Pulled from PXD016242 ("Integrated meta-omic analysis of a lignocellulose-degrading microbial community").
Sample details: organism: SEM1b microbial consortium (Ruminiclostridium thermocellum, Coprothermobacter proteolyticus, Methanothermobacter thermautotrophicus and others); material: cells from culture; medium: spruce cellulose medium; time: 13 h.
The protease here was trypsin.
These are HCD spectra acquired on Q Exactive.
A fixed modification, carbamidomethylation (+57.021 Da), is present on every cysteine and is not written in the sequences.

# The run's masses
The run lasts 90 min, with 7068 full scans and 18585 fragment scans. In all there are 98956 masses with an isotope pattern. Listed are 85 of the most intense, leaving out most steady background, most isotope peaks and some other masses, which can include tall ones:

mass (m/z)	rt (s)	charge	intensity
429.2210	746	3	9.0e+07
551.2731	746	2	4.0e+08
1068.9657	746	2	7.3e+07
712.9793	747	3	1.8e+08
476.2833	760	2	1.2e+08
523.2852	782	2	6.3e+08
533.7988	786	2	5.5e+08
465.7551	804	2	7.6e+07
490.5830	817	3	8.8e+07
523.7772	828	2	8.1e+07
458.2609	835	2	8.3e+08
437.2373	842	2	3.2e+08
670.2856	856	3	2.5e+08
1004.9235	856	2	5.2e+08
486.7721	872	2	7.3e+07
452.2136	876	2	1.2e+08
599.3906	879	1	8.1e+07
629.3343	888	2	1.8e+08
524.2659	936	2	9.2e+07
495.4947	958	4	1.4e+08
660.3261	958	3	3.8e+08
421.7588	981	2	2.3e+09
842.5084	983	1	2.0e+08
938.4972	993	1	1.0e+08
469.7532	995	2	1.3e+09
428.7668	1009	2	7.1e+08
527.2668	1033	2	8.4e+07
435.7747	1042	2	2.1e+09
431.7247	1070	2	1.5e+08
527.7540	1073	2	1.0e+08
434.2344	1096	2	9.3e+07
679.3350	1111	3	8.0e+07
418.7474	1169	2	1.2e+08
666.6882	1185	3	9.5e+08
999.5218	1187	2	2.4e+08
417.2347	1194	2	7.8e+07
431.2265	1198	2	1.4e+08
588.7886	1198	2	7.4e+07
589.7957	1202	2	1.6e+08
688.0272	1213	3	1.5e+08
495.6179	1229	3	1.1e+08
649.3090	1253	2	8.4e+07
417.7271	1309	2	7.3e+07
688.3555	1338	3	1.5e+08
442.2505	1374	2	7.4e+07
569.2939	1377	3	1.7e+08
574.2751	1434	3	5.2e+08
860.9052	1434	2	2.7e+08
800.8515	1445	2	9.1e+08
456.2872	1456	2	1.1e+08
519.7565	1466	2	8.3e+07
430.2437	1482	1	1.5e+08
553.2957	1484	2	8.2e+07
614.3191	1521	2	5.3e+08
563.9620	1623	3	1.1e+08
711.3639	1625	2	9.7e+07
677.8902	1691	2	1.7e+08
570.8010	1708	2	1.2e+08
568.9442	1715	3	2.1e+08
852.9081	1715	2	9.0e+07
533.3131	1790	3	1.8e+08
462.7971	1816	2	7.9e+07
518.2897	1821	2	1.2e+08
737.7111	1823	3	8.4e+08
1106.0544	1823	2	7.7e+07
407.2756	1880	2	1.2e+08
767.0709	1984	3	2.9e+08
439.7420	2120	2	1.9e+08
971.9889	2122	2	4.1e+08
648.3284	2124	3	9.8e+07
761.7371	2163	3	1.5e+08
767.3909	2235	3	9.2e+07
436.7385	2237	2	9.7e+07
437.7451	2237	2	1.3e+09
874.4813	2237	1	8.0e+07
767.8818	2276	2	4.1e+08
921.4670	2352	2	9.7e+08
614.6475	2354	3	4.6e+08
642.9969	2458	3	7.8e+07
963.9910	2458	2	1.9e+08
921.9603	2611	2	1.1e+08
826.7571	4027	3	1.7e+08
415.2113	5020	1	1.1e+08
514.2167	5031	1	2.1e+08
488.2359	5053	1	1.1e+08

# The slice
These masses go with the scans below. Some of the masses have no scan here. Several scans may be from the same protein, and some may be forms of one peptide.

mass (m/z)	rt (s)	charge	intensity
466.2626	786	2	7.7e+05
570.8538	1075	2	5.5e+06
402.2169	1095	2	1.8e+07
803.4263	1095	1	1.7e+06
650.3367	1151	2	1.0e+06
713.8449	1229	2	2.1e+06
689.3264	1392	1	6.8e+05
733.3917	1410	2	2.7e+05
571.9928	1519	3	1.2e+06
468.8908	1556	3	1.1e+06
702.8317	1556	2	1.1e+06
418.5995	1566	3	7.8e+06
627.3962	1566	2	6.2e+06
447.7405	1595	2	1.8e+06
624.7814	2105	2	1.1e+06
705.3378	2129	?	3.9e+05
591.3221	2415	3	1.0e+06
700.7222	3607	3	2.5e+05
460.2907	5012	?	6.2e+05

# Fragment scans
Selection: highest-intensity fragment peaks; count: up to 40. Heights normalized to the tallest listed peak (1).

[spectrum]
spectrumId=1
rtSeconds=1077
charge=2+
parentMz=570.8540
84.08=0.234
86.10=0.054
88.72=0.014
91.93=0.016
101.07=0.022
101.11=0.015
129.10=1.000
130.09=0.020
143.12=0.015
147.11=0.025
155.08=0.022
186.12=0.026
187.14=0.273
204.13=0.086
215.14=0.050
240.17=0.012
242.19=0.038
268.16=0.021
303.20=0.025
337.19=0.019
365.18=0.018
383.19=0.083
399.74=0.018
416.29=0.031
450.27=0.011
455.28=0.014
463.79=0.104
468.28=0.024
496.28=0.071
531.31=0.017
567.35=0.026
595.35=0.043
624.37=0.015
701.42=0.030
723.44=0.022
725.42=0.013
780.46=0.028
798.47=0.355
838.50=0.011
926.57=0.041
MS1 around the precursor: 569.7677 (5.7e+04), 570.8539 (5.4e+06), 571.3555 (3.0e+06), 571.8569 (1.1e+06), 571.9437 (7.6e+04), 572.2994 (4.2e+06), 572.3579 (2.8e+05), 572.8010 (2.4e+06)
Proposed peptide: TLKPGIDLVGK
Confidence: very strong
Source protein: Alkyl hydroperoxide reductase C (SAMN05660923_01317, A0A1H2WQF1, Tepidimicrobium xylanilyticum)
Annotation: 84.08 = immonium K-NH3, 86.10 = immonium L/I, 101.11 = immonium K, 129.10 = y1-H2O, 130.09 = y1-NH3, 147.11 = y1, 155.08 = int(PG), 186.12 = y2-H2O, 187.14 = a2, 204.13 = y2, 215.14 = b2, 242.19 = int(LK), 268.16 = int(PGI), 303.20 = y3, 383.19 = int(PGID), 399.74 = y8++, 416.29 = y4, 455.28 = y9-NH3++, 463.79 = y9++, 496.28 = int(PGIDL), 531.31 = y5, 595.35 = int(PGIDLV), 701.42 = y7, 725.42 = b7, 780.46 = y8-H2O, 798.47 = y8, 838.50 = b8, 926.57 = y9

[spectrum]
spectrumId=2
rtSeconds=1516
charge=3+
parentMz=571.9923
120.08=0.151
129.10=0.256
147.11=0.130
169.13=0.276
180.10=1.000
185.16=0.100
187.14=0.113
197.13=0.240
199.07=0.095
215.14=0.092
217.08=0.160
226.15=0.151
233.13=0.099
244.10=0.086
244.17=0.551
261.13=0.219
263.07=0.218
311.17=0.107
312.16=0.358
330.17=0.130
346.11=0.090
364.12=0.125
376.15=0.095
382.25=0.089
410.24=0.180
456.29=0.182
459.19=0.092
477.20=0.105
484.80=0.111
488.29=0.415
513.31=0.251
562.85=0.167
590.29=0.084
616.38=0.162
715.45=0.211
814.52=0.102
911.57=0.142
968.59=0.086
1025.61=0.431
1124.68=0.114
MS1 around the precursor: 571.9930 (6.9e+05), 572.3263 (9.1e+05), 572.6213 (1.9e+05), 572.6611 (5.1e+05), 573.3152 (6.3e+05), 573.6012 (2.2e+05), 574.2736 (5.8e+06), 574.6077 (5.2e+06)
Proposed peptide: LM[+15.9949]DTLVGGPVVKPFPK
Confidence: very strong
Source protein: NADH dehydrogenase subunit (COPRO5265_0921, B5Y903, Coprothermobacter proteolyticus)
Annotation: 120.08 = immonium F, 129.10 = y1-H2O, 147.11 = y1, 187.14 = int(TL-CO), 197.13 = b2-CH4SO, 199.07 = int(DT-H2O), 215.14 = int(TL), 217.08 = int(DT), 226.15 = y2-H2O, 233.13 = a2, 244.17 = y2, 261.13 = b2, 263.07 = int(M[+15.9949]D), 311.17 = int(VGGP), 312.16 = b3-CH4SO, 330.17 = int(DTL), 346.11 = int(M[+15.9949]DT-H2O), 364.12 = int(M[+15.9949]DT), 376.15 = b3, 456.29 = y8++, 459.19 = b4-H2O, 477.20 = b4, 484.80 = y9++, 488.29 = y4, 513.31 = y10++, 562.85 = y11++, 590.29 = b5, 616.38 = y5, 715.45 = y6, 814.52 = y7, 911.57 = y8, 968.59 = y9, 1025.61 = y10, 1124.68 = y11

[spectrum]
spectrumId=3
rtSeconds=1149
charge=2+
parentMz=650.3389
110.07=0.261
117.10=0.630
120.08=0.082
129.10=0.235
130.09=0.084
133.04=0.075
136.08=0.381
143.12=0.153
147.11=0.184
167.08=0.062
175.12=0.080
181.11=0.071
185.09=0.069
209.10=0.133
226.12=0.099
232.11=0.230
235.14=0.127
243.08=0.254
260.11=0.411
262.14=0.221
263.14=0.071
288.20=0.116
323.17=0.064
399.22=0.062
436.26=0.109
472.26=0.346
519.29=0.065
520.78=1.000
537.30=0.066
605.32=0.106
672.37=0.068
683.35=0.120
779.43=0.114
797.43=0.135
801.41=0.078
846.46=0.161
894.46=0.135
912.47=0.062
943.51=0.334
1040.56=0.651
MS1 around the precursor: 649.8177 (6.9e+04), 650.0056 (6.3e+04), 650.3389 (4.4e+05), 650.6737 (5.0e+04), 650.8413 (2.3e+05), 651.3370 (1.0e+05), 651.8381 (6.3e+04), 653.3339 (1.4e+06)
Proposed peptide: VCPPGAITIEDK
Confidence: strong
Source protein: NADH dehydrogenase subunit (COPRO5265_0921, B5Y903, Coprothermobacter proteolyticus)
Annotation: 129.10 = y1-H2O, 130.09 = y1-NH3, 133.04 = immonium C(cam), 147.11 = y1, 226.12 = int(PGA), 232.11 = a2, 260.11 = b2, 262.14 = y2, 323.17 = int(PPGA), 436.26 = int(PPGAI), 472.26 = y9++, 520.78 = y10++, 537.30 = int(PPGAIT), 605.32 = y5, 846.46 = y8, 943.51 = y9, 1040.56 = y10

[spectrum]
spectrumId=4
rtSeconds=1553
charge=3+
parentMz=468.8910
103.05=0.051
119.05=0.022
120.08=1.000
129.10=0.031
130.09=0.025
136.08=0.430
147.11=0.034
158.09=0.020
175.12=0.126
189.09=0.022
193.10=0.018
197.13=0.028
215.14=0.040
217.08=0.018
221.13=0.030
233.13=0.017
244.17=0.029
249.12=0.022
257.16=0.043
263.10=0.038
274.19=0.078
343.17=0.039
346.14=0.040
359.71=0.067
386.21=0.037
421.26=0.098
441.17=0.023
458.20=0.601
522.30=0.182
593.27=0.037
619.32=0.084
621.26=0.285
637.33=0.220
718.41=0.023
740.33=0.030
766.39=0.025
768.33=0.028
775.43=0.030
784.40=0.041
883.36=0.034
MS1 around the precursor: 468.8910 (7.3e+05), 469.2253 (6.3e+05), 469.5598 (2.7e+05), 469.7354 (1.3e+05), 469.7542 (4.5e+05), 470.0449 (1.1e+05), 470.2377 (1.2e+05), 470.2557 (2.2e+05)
Proposed peptide: RGEDYFDTFVR
Confidence: very strong
Source protein: Putative phosphate transport regulator (Cst_c11110, L7VMZ6, Thermoclostridium stercorarium)
Annotation: 120.08 = immonium F, 136.08 = immonium Y, 158.09 = y1-NH3, 175.12 = y1, 189.09 = int(DT-CO), 217.08 = int(DT), 221.13 = int(TF-CO), 249.12 = int(TF), 257.16 = y2-NH3, 263.10 = int(FD), 274.19 = y2, 343.17 = b3, 421.26 = y3, 441.17 = b4-NH3, 458.20 = b4, 522.30 = y4, 593.27 = a5, 619.32 = y5-H2O, 621.26 = b5, 637.33 = y5, 740.33 = a6, 766.39 = y6-H2O, 768.33 = b6, 784.40 = y6, 883.36 = b7

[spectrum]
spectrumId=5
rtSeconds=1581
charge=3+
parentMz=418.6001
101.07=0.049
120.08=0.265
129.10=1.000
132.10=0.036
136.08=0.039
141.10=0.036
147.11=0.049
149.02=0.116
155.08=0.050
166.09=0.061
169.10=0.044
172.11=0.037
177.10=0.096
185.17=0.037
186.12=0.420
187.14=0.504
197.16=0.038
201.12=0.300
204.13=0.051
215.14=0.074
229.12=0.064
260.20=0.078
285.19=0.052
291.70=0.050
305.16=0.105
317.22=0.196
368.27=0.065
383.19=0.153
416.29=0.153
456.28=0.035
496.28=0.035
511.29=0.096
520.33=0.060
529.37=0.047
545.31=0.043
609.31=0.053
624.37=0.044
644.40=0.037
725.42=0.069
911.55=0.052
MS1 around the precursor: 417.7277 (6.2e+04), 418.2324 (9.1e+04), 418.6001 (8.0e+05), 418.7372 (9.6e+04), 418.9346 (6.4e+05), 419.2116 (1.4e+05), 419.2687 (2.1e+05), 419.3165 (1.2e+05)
Against scan 1, this peptide measures about 113.09 Da heavier. Recurring here: that scan's b2 and b7. Shifted by that mass: scan 1's y1 to 260.20 (y2 here), y2 to 317.22 (y3 here), y3 to 416.29 (y4 here), y4 to 529.37 (y5 here), y5 to 644.40 (y6 here).
Proposed peptide: TLKPGIDLVGKL
Confidence: very strong
Source protein: Alkyl hydroperoxide reductase C (SAMN05660923_01317, A0A1H2WQF1, Tepidimicrobium xylanilyticum)
Annotation: 132.10 = y1, 187.14 = a2, 215.14 = b2, 260.20 = y2, 285.19 = int(VGK), 317.22 = y3, 383.19 = int(PGID), 416.29 = y4, 456.28 = y9++, 496.28 = int(PGIDL), 520.33 = y10++, 529.37 = y5, 644.40 = y6, 725.42 = b7, 911.55 = y9

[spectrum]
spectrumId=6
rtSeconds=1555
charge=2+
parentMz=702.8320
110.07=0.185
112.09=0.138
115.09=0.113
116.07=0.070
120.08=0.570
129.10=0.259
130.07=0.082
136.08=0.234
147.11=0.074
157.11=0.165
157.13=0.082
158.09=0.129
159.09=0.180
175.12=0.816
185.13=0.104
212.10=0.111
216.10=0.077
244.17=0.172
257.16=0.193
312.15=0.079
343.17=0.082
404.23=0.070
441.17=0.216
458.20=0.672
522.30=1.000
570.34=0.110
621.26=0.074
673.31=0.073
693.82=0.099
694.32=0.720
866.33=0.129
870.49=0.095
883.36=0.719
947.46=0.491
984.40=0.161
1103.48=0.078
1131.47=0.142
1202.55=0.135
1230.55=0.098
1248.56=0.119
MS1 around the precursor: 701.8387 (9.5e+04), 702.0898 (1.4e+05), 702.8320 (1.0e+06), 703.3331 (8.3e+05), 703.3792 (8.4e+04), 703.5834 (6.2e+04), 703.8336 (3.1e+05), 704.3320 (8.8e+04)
Same neutral mass as scan 4, in a different charge state and at about the same time. The peaks in common include scan 4's b3, b4, b5, b7, y1 and y4.
Proposed peptide: RGEDYFDTFVR
Confidence: very strong
Source protein: Putative phosphate transport regulator (Cst_c11110, L7VMZ6, Thermoclostridium stercorarium)
Annotation: 112.09 = immonium R-NH3, 120.08 = immonium F, 136.08 = immonium Y, 157.11 = y1-H2O, 158.09 = y1-NH3, 175.12 = y1, 257.16 = y2-NH3, 343.17 = b3, 404.23 = y3-NH3, 441.17 = b4-NH3, 458.20 = b4, 522.30 = y4, 621.26 = b5, 693.82 = precursor-H2O++, 694.32 = precursor-NH3++, 866.33 = b7-NH3, 883.36 = b7, 947.46 = y7, 984.40 = b8, 1103.48 = a9, 1131.47 = b9, 1202.55 = a10, 1230.55 = b10, 1248.56 = y10

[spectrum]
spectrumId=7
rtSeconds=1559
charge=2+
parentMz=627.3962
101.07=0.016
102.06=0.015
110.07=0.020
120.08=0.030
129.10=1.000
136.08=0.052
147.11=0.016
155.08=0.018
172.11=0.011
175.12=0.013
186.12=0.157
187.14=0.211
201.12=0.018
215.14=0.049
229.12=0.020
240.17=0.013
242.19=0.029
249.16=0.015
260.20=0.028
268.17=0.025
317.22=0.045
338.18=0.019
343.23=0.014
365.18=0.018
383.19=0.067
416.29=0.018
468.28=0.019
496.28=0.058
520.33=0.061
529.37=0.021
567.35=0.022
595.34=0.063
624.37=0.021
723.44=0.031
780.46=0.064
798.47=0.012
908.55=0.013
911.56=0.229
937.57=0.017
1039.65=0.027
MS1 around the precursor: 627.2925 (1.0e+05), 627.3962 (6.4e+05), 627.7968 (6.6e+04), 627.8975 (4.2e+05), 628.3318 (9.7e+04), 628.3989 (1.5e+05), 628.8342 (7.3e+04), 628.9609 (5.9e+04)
The same neutral mass as scan 5, at another charge and at about the same time. The peaks in common include that scan's b2, y2, y3, y4, y5, y9 and y10++.
Proposed peptide: TLKPGIDLVGKL
Confidence: very strong
Source protein: Alkyl hydroperoxide reductase C (SAMN05660923_01317, A0A1H2WQF1, Tepidimicrobium xylanilyticum)
Annotation: 187.14 = a2, 215.14 = b2, 242.19 = y2-H2O, 260.20 = y2, 268.17 = int(PGI), 317.22 = y3, 343.23 = b3, 383.19 = int(PGID), 416.29 = y4, 496.28 = int(PGIDL), 520.33 = y10++, 529.37 = y5, 595.34 = int(PGIDLV), 911.56 = y9, 937.57 = b9, 1039.65 = y10

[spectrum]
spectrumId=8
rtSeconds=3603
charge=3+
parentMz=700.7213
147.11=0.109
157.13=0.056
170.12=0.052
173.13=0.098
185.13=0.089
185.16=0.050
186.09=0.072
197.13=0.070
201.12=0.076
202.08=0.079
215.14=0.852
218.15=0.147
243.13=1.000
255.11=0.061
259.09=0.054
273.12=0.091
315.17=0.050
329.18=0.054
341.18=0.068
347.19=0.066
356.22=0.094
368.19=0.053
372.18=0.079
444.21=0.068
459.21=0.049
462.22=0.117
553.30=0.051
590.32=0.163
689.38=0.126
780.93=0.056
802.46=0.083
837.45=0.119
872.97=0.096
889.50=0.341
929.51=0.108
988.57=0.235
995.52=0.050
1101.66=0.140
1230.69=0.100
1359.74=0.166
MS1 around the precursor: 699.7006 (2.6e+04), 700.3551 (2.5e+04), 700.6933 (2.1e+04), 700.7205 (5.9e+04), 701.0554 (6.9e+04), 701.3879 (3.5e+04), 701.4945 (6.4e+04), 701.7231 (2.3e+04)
Proposed peptide: LEIANSLEELVSLVKDEAK
Confidence: very strong
Source protein: 8-oxoguanine DNA glycosylase/AP lyase (ogg, B5Y7K4, Coprothermobacter proteolyticus)
Annotation: 147.11 = y1, 157.13 = int(IA-CO), 185.13 = int(IA), 186.09 = int(AN), 201.12 = y2-NH3, 202.08 = int(NS), 215.14 = a2, 218.15 = y2, 243.13 = b2, 255.11 = int(ANS-H2O), 259.09 = int(EE), 273.12 = int(ANS), 315.17 = int(NSL), 329.18 = y3-H2O, 347.19 = y3, 356.22 = b3, 372.18 = int(LEE), 444.21 = y4-H2O, 459.21 = int(SLEE), 462.22 = y4, 590.32 = y5, 689.38 = y6, 802.46 = y7, 837.45 = y15++, 872.97 = y16++, 889.50 = y8, 929.51 = y17++, 988.57 = y9, 1101.66 = y10, 1230.69 = y11, 1359.74 = y12

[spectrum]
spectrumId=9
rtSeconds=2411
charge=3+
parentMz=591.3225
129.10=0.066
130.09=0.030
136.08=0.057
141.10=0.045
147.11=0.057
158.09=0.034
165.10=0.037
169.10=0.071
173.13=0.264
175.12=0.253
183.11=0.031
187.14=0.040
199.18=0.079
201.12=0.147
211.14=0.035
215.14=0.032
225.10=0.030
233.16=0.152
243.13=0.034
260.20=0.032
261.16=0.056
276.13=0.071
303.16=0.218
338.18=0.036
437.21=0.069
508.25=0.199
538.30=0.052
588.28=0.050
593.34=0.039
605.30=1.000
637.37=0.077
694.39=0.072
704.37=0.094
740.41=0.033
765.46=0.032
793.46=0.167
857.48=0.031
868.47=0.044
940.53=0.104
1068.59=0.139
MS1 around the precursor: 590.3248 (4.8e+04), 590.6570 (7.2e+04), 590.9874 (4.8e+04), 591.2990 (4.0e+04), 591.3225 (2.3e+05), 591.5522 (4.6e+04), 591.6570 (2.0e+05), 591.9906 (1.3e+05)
Proposed peptide: SLLSHVGVFQVPAFDR
Confidence: very strong
Source protein: Phosphate butyryltransferase (ptb2, B5YA15, Coprothermobacter proteolyticus)
Annotation: 141.10 = int(PA-CO), 158.09 = y1-NH3, 169.10 = int(PA), 173.13 = a2, 175.12 = y1, 183.11 = b2-H2O, 201.12 = b2, 225.10 = int(SH), 276.13 = int(FQ), 303.16 = y5++, 338.18 = int(LSH), 437.21 = y3, 508.25 = y4, 538.30 = b5, 588.28 = y5-NH3, 605.30 = y5, 637.37 = b6, 694.39 = b7, 704.37 = y6, 765.46 = a8, 793.46 = b8, 940.53 = b9, 1068.59 = b10

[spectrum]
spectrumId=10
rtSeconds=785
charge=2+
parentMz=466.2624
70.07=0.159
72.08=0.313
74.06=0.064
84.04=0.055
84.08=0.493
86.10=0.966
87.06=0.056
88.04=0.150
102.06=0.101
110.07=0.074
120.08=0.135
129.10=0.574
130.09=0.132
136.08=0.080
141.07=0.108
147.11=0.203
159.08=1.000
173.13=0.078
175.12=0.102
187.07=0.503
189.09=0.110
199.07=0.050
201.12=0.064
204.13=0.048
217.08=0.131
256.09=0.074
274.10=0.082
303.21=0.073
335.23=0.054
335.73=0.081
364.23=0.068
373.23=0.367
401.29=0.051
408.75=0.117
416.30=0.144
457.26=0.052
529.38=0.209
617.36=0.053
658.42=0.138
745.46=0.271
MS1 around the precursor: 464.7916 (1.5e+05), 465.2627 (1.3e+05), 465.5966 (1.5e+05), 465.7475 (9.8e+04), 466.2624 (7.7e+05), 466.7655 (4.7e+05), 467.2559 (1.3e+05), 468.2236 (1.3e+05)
Proposed peptide: DASELLRK
Confidence: strong
Source protein: Alkyl hydroperoxide reductase C (SAMN05660923_01317, A0A1H2WQF1, Tepidimicrobium xylanilyticum)
Annotation: 84.04 = immonium E-H2O, 84.08 = immonium K-NH3, 86.10 = immonium L/I, 88.04 = a1, 102.06 = immonium E, 129.10 = y1-H2O, 130.09 = y1-NH3, 147.11 = y1, 159.08 = a2, 187.07 = b2, 189.09 = int(SE-CO), 199.07 = int(SE-H2O), 217.08 = int(SE), 256.09 = b3-H2O, 274.10 = b3, 303.21 = y2, 364.23 = y6-H2O++, 373.23 = y6++, 408.75 = y7++, 416.30 = y3, 457.26 = precursor-H2O++, 529.38 = y4, 658.42 = y5, 745.46 = y6

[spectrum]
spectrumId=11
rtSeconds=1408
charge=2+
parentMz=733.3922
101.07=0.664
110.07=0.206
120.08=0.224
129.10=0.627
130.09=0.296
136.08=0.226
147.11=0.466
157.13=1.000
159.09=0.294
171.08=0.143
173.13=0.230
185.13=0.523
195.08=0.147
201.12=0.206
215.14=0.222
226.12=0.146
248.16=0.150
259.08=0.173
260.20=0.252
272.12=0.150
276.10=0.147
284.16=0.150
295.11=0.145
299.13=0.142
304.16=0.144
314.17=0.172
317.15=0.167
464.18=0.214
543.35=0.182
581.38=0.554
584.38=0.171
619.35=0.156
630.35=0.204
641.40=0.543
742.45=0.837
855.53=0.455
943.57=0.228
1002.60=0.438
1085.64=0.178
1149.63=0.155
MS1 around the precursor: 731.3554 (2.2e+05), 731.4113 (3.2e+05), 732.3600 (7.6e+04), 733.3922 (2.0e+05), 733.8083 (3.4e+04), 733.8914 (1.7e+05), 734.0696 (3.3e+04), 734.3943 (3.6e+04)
Proposed peptide: TSQM[+15.9949]FITGPQVIK
Confidence: very strong
Source protein: Carboxyl transferase (Cthe_0699, A3DDA5, Acetivibrio thermocellus)
Annotation: 101.07 = immonium Q, 120.08 = immonium F, 129.10 = y1-H2O, 130.09 = y1-NH3, 147.11 = y1, 171.08 = b2-H2O, 215.14 = int(IT), 226.12 = int(PQ), 260.20 = y2, 276.10 = int(QM[+15.9949]), 295.11 = int(M[+15.9949]F), 299.13 = b3-H2O, 317.15 = b3, 464.18 = b4, 584.38 = y5, 630.35 = y11-H2O++, 641.40 = y6, 742.45 = y7, 855.53 = y8, 1002.60 = y9, 1149.63 = y10

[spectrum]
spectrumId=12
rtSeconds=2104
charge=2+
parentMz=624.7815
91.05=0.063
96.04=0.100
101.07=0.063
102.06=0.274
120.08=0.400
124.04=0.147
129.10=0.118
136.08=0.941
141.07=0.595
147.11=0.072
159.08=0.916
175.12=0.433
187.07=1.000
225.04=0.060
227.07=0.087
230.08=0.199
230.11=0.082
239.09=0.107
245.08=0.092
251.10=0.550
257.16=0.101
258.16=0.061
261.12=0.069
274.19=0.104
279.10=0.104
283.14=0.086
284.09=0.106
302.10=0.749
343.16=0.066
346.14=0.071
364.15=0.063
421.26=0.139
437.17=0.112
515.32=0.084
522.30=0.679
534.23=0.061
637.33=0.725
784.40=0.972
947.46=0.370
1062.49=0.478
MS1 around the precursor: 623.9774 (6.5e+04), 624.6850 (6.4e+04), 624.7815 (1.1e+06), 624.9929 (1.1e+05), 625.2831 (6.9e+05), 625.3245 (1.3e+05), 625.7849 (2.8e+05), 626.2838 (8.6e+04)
Against scan 6, this peptide measures about 156.10 Da lighter. The peaks in common include scan 6's y1, y4 and y7. Moved by the same mass: scan 6's b3 to 187.07 (b2 here), b4 to 302.10 (b3 here).
Proposed peptide: GEDYFDTFVR
Confidence: very strong
Source protein: Putative phosphate transport regulator (Cst_c11110, L7VMZ6, Thermoclostridium stercorarium)
Annotation: 102.06 = immonium E, 120.08 = immonium F, 136.08 = immonium Y, 159.08 = a2, 175.12 = y1, 187.07 = b2, 227.07 = int(ED-H2O), 245.08 = int(ED), 251.10 = int(DY-CO), 257.16 = y2-NH3, 274.19 = y2, 279.10 = int(DY), 284.09 = b3-H2O, 302.10 = b3, 346.14 = int(FDT-H2O), 364.15 = int(FDT), 421.26 = y3, 522.30 = y4, 637.33 = y5, 784.40 = y6, 947.46 = y7, 1062.49 = y8

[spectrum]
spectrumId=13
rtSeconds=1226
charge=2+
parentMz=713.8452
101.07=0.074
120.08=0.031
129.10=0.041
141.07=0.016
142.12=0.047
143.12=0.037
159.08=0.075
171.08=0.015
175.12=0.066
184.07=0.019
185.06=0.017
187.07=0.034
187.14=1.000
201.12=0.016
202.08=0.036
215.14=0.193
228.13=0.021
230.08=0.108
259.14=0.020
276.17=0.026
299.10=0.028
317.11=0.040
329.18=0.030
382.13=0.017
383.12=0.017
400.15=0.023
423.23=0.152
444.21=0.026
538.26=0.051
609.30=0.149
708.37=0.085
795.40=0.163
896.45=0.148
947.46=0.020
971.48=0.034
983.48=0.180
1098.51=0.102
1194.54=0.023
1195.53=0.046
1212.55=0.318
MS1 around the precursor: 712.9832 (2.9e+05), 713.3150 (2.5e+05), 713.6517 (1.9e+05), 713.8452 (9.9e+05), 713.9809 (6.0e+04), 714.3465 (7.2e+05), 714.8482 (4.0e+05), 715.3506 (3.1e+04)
Proposed peptide: TINDSTSVADFTR
Confidence: very strong
Source protein: Zinc-ribbon domain-containing protein (Cthe_1296, A3DEZ9, Acetivibrio thermocellus)
Annotation: 120.08 = immonium F, 159.08 = int(AD-CO), 175.12 = y1, 187.07 = int(AD), 187.14 = a2, 202.08 = int(ND-CO), 215.14 = b2, 228.13 = int(IN), 230.08 = int(ND), 259.14 = y2-NH3, 276.17 = y2, 299.10 = int(NDS-H2O), 317.11 = int(NDS), 329.18 = b3, 423.23 = y3, 444.21 = b4, 538.26 = y4, 609.30 = y5, 708.37 = y6, 795.40 = y7, 896.45 = y8, 983.48 = y9, 1098.51 = y10, 1194.54 = y11-H2O, 1195.53 = y11-NH3, 1212.55 = y11

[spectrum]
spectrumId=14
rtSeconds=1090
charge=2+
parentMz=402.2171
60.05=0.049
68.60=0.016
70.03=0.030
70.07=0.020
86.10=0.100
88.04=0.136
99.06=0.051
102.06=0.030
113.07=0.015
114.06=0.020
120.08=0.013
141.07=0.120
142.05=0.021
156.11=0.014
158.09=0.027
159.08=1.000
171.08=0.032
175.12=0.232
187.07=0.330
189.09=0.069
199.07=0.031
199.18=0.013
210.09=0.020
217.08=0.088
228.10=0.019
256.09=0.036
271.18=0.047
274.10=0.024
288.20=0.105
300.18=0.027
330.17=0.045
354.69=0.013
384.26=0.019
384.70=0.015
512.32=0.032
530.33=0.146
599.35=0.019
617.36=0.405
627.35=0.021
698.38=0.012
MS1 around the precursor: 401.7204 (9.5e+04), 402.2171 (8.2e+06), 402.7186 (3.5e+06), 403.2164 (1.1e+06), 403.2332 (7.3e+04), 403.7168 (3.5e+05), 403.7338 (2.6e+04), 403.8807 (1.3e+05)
Compared with scan 10, the neutral mass is about 128.09 Da lighter. Recurring here: scan 10's b2 and b3. Moved by the same mass: that scan's y2 to 175.12 (y1 here), y3 to 288.20 (y2 here), y5 to 530.33 (y4 here), y6 to 617.36 (y5 here).
Proposed peptide: DASELLR
Confidence: strong
Source protein: Alkyl hydroperoxide reductase C (SAMN05660923_01317, A0A1H2WQF1, Tepidimicrobium xylanilyticum)
Annotation: 60.05 = immonium S, 86.10 = immonium L/I, 88.04 = a1, 102.06 = immonium E, 158.09 = y1-NH3, 159.08 = a2, 175.12 = y1, 187.07 = b2, 189.09 = int(SE-CO), 199.07 = int(SE-H2O), 217.08 = int(SE), 256.09 = b3-H2O, 271.18 = y2-NH3, 274.10 = b3, 288.20 = y2, 300.18 = y5-H2O++, 330.17 = int(SEL), 384.26 = y3-NH3, 512.32 = y4-H2O, 530.33 = y4, 599.35 = y5-H2O, 617.36 = y5

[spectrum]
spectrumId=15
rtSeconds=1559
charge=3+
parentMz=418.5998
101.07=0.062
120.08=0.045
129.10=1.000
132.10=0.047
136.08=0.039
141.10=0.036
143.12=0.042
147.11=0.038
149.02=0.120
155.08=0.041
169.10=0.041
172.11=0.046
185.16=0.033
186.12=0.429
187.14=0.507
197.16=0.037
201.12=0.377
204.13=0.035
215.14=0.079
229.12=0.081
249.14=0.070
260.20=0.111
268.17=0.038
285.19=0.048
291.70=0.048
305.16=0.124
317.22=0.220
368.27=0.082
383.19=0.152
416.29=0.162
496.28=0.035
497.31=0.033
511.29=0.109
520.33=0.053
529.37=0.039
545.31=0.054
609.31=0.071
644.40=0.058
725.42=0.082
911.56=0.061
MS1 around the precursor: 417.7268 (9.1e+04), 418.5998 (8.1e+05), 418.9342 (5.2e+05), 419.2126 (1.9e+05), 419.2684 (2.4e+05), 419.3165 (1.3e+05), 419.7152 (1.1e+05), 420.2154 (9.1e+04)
The same neutral mass as scan 7, in a different charge state and at about the same time. Shared peaks include that scan's b2, y2, y3, y4, y5, y9 and y10++.
Proposed peptide: TLKPGIDLVGKL
Confidence: very strong
Source protein: Alkyl hydroperoxide reductase C (SAMN05660923_01317, A0A1H2WQF1, Tepidimicrobium xylanilyticum)
Annotation: 132.10 = y1, 187.14 = a2, 215.14 = b2, 260.20 = y2, 268.17 = int(PGI), 285.19 = int(VGK), 317.22 = y3, 383.19 = int(PGID), 416.29 = y4, 496.28 = int(PGIDL), 497.31 = b5, 520.33 = y10++, 529.37 = y5, 644.40 = y6, 725.42 = b7, 911.56 = y9

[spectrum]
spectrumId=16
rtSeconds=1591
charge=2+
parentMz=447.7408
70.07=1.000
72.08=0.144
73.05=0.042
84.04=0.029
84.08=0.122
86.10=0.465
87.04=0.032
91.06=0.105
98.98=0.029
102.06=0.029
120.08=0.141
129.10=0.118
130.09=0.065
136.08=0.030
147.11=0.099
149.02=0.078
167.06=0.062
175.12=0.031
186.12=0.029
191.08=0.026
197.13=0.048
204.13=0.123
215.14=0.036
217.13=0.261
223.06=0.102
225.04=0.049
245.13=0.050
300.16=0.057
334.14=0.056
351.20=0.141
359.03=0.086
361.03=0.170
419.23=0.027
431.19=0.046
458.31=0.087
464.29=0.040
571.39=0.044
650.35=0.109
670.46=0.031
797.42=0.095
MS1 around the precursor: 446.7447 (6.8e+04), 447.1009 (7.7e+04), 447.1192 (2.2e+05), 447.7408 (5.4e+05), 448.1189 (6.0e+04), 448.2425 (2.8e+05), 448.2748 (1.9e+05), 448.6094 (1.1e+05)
Proposed peptide: PFGEIFGK
Confidence: very strong
Source protein: NADH dehydrogenase subunit (COPRO5265_0921, B5Y903, Coprothermobacter proteolyticus)
Annotation: 70.07 = immonium P, 84.04 = immonium E-H2O, 84.08 = immonium K-NH3, 86.10 = immonium L/I, 102.06 = immonium E, 120.08 = immonium F, 129.10 = y1-H2O, 130.09 = y1-NH3, 147.11 = y1, 186.12 = y2-H2O, 204.13 = y2, 217.13 = a2, 245.13 = b2, 300.16 = int(GEI), 334.14 = int(FGE), 351.20 = y3, 431.19 = b4, 464.29 = y4, 650.35 = y6, 797.42 = y7

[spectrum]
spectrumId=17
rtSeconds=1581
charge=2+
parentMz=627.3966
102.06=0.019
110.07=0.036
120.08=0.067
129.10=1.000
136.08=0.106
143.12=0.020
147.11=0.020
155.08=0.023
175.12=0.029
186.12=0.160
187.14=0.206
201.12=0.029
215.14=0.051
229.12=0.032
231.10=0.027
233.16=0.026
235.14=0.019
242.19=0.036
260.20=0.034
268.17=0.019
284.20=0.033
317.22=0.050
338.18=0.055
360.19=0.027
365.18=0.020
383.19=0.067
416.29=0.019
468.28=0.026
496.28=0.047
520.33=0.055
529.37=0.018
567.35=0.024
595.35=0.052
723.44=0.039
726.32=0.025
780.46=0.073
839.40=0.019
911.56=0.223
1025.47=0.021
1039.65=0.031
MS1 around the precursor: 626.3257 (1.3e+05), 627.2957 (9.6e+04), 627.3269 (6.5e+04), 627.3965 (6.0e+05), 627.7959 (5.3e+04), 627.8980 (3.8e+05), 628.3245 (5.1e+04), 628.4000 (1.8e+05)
Same neutral mass as scan 5, at another charge and at about the same time. Shared peaks include that scan's b2, y2, y3, y4, y5, y9 and y10++.
Proposed peptide: TLKPGIDLVGKL
Confidence: very strong
Source protein: Alkyl hydroperoxide reductase C (SAMN05660923_01317, A0A1H2WQF1, Tepidimicrobium xylanilyticum)
Annotation: 187.14 = a2, 215.14 = b2, 242.19 = y2-H2O, 260.20 = y2, 268.17 = int(PGI), 317.22 = y3, 383.19 = int(PGID), 416.29 = y4, 496.28 = int(PGIDL), 520.33 = y10++, 529.37 = y5, 595.35 = int(PGIDLV), 911.56 = y9, 1039.65 = y10

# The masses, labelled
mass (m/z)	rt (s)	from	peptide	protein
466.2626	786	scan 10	DASELLRK	Alkyl hydroperoxide reductase C (A0A1H2WQF1)
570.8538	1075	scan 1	TLKPGIDLVGK	Alkyl hydroperoxide reductase C (A0A1H2WQF1)
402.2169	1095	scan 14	DASELLR	Alkyl hydroperoxide reductase C (A0A1H2WQF1)
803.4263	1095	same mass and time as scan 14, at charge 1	DASELLR	Alkyl hydroperoxide reductase C (A0A1H2WQF1)
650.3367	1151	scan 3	VCPPGAITIEDK	NADH dehydrogenase subunit (B5Y903)
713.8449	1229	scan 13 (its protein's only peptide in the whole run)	TINDSTSVADFTR	Zinc-ribbon domain-containing protein (A3DEZ9) (rests on one peptide)
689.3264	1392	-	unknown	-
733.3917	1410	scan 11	TSQM[+15.9949]FITGPQVIK	Carboxyl transferase (A3DDA5)
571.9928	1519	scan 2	LM[+15.9949]DTLVGGPVVKPFPK	NADH dehydrogenase subunit (B5Y903)
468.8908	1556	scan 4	RGEDYFDTFVR	Putative phosphate transport regulator (L7VMZ6)
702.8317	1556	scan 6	RGEDYFDTFVR	Putative phosphate transport regulator (L7VMZ6)
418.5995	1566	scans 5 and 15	TLKPGIDLVGKL	Alkyl hydroperoxide reductase C (A0A1H2WQF1)
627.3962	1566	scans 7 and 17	TLKPGIDLVGKL	Alkyl hydroperoxide reductase C (A0A1H2WQF1)
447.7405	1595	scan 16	PFGEIFGK	NADH dehydrogenase subunit (B5Y903)
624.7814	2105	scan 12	GEDYFDTFVR	Putative phosphate transport regulator (L7VMZ6)
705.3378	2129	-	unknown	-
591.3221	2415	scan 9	SLLSHVGVFQVPAFDR	ptb2
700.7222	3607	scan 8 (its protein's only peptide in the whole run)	LEIANSLEELVSLVKDEAK	ogg (rests on one peptide)
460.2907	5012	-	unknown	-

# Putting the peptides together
- Scans 1, 5, 7, 10, 14, 15 and 17: 4 peptides of Alkyl hydroperoxide reductase C (SAMN05660923_01317, A0A1H2WQF1, Tepidimicrobium xylanilyticum). These scans cover residues 144-151 and 176-187 of its 187 residues.
- Scans 2, 3 and 16: 3 peptides of NADH dehydrogenase subunit (COPRO5265_0921, B5Y903, Coprothermobacter proteolyticus). These scans cover residues 2-25 and 54-65 of its 183 residues.
- Scans 4, 6 and 12: 2 peptides of Putative phosphate transport regulator (Cst_c11110, L7VMZ6, Thermoclostridium stercorarium). These scans cover residues 5-15 of its 207 residues.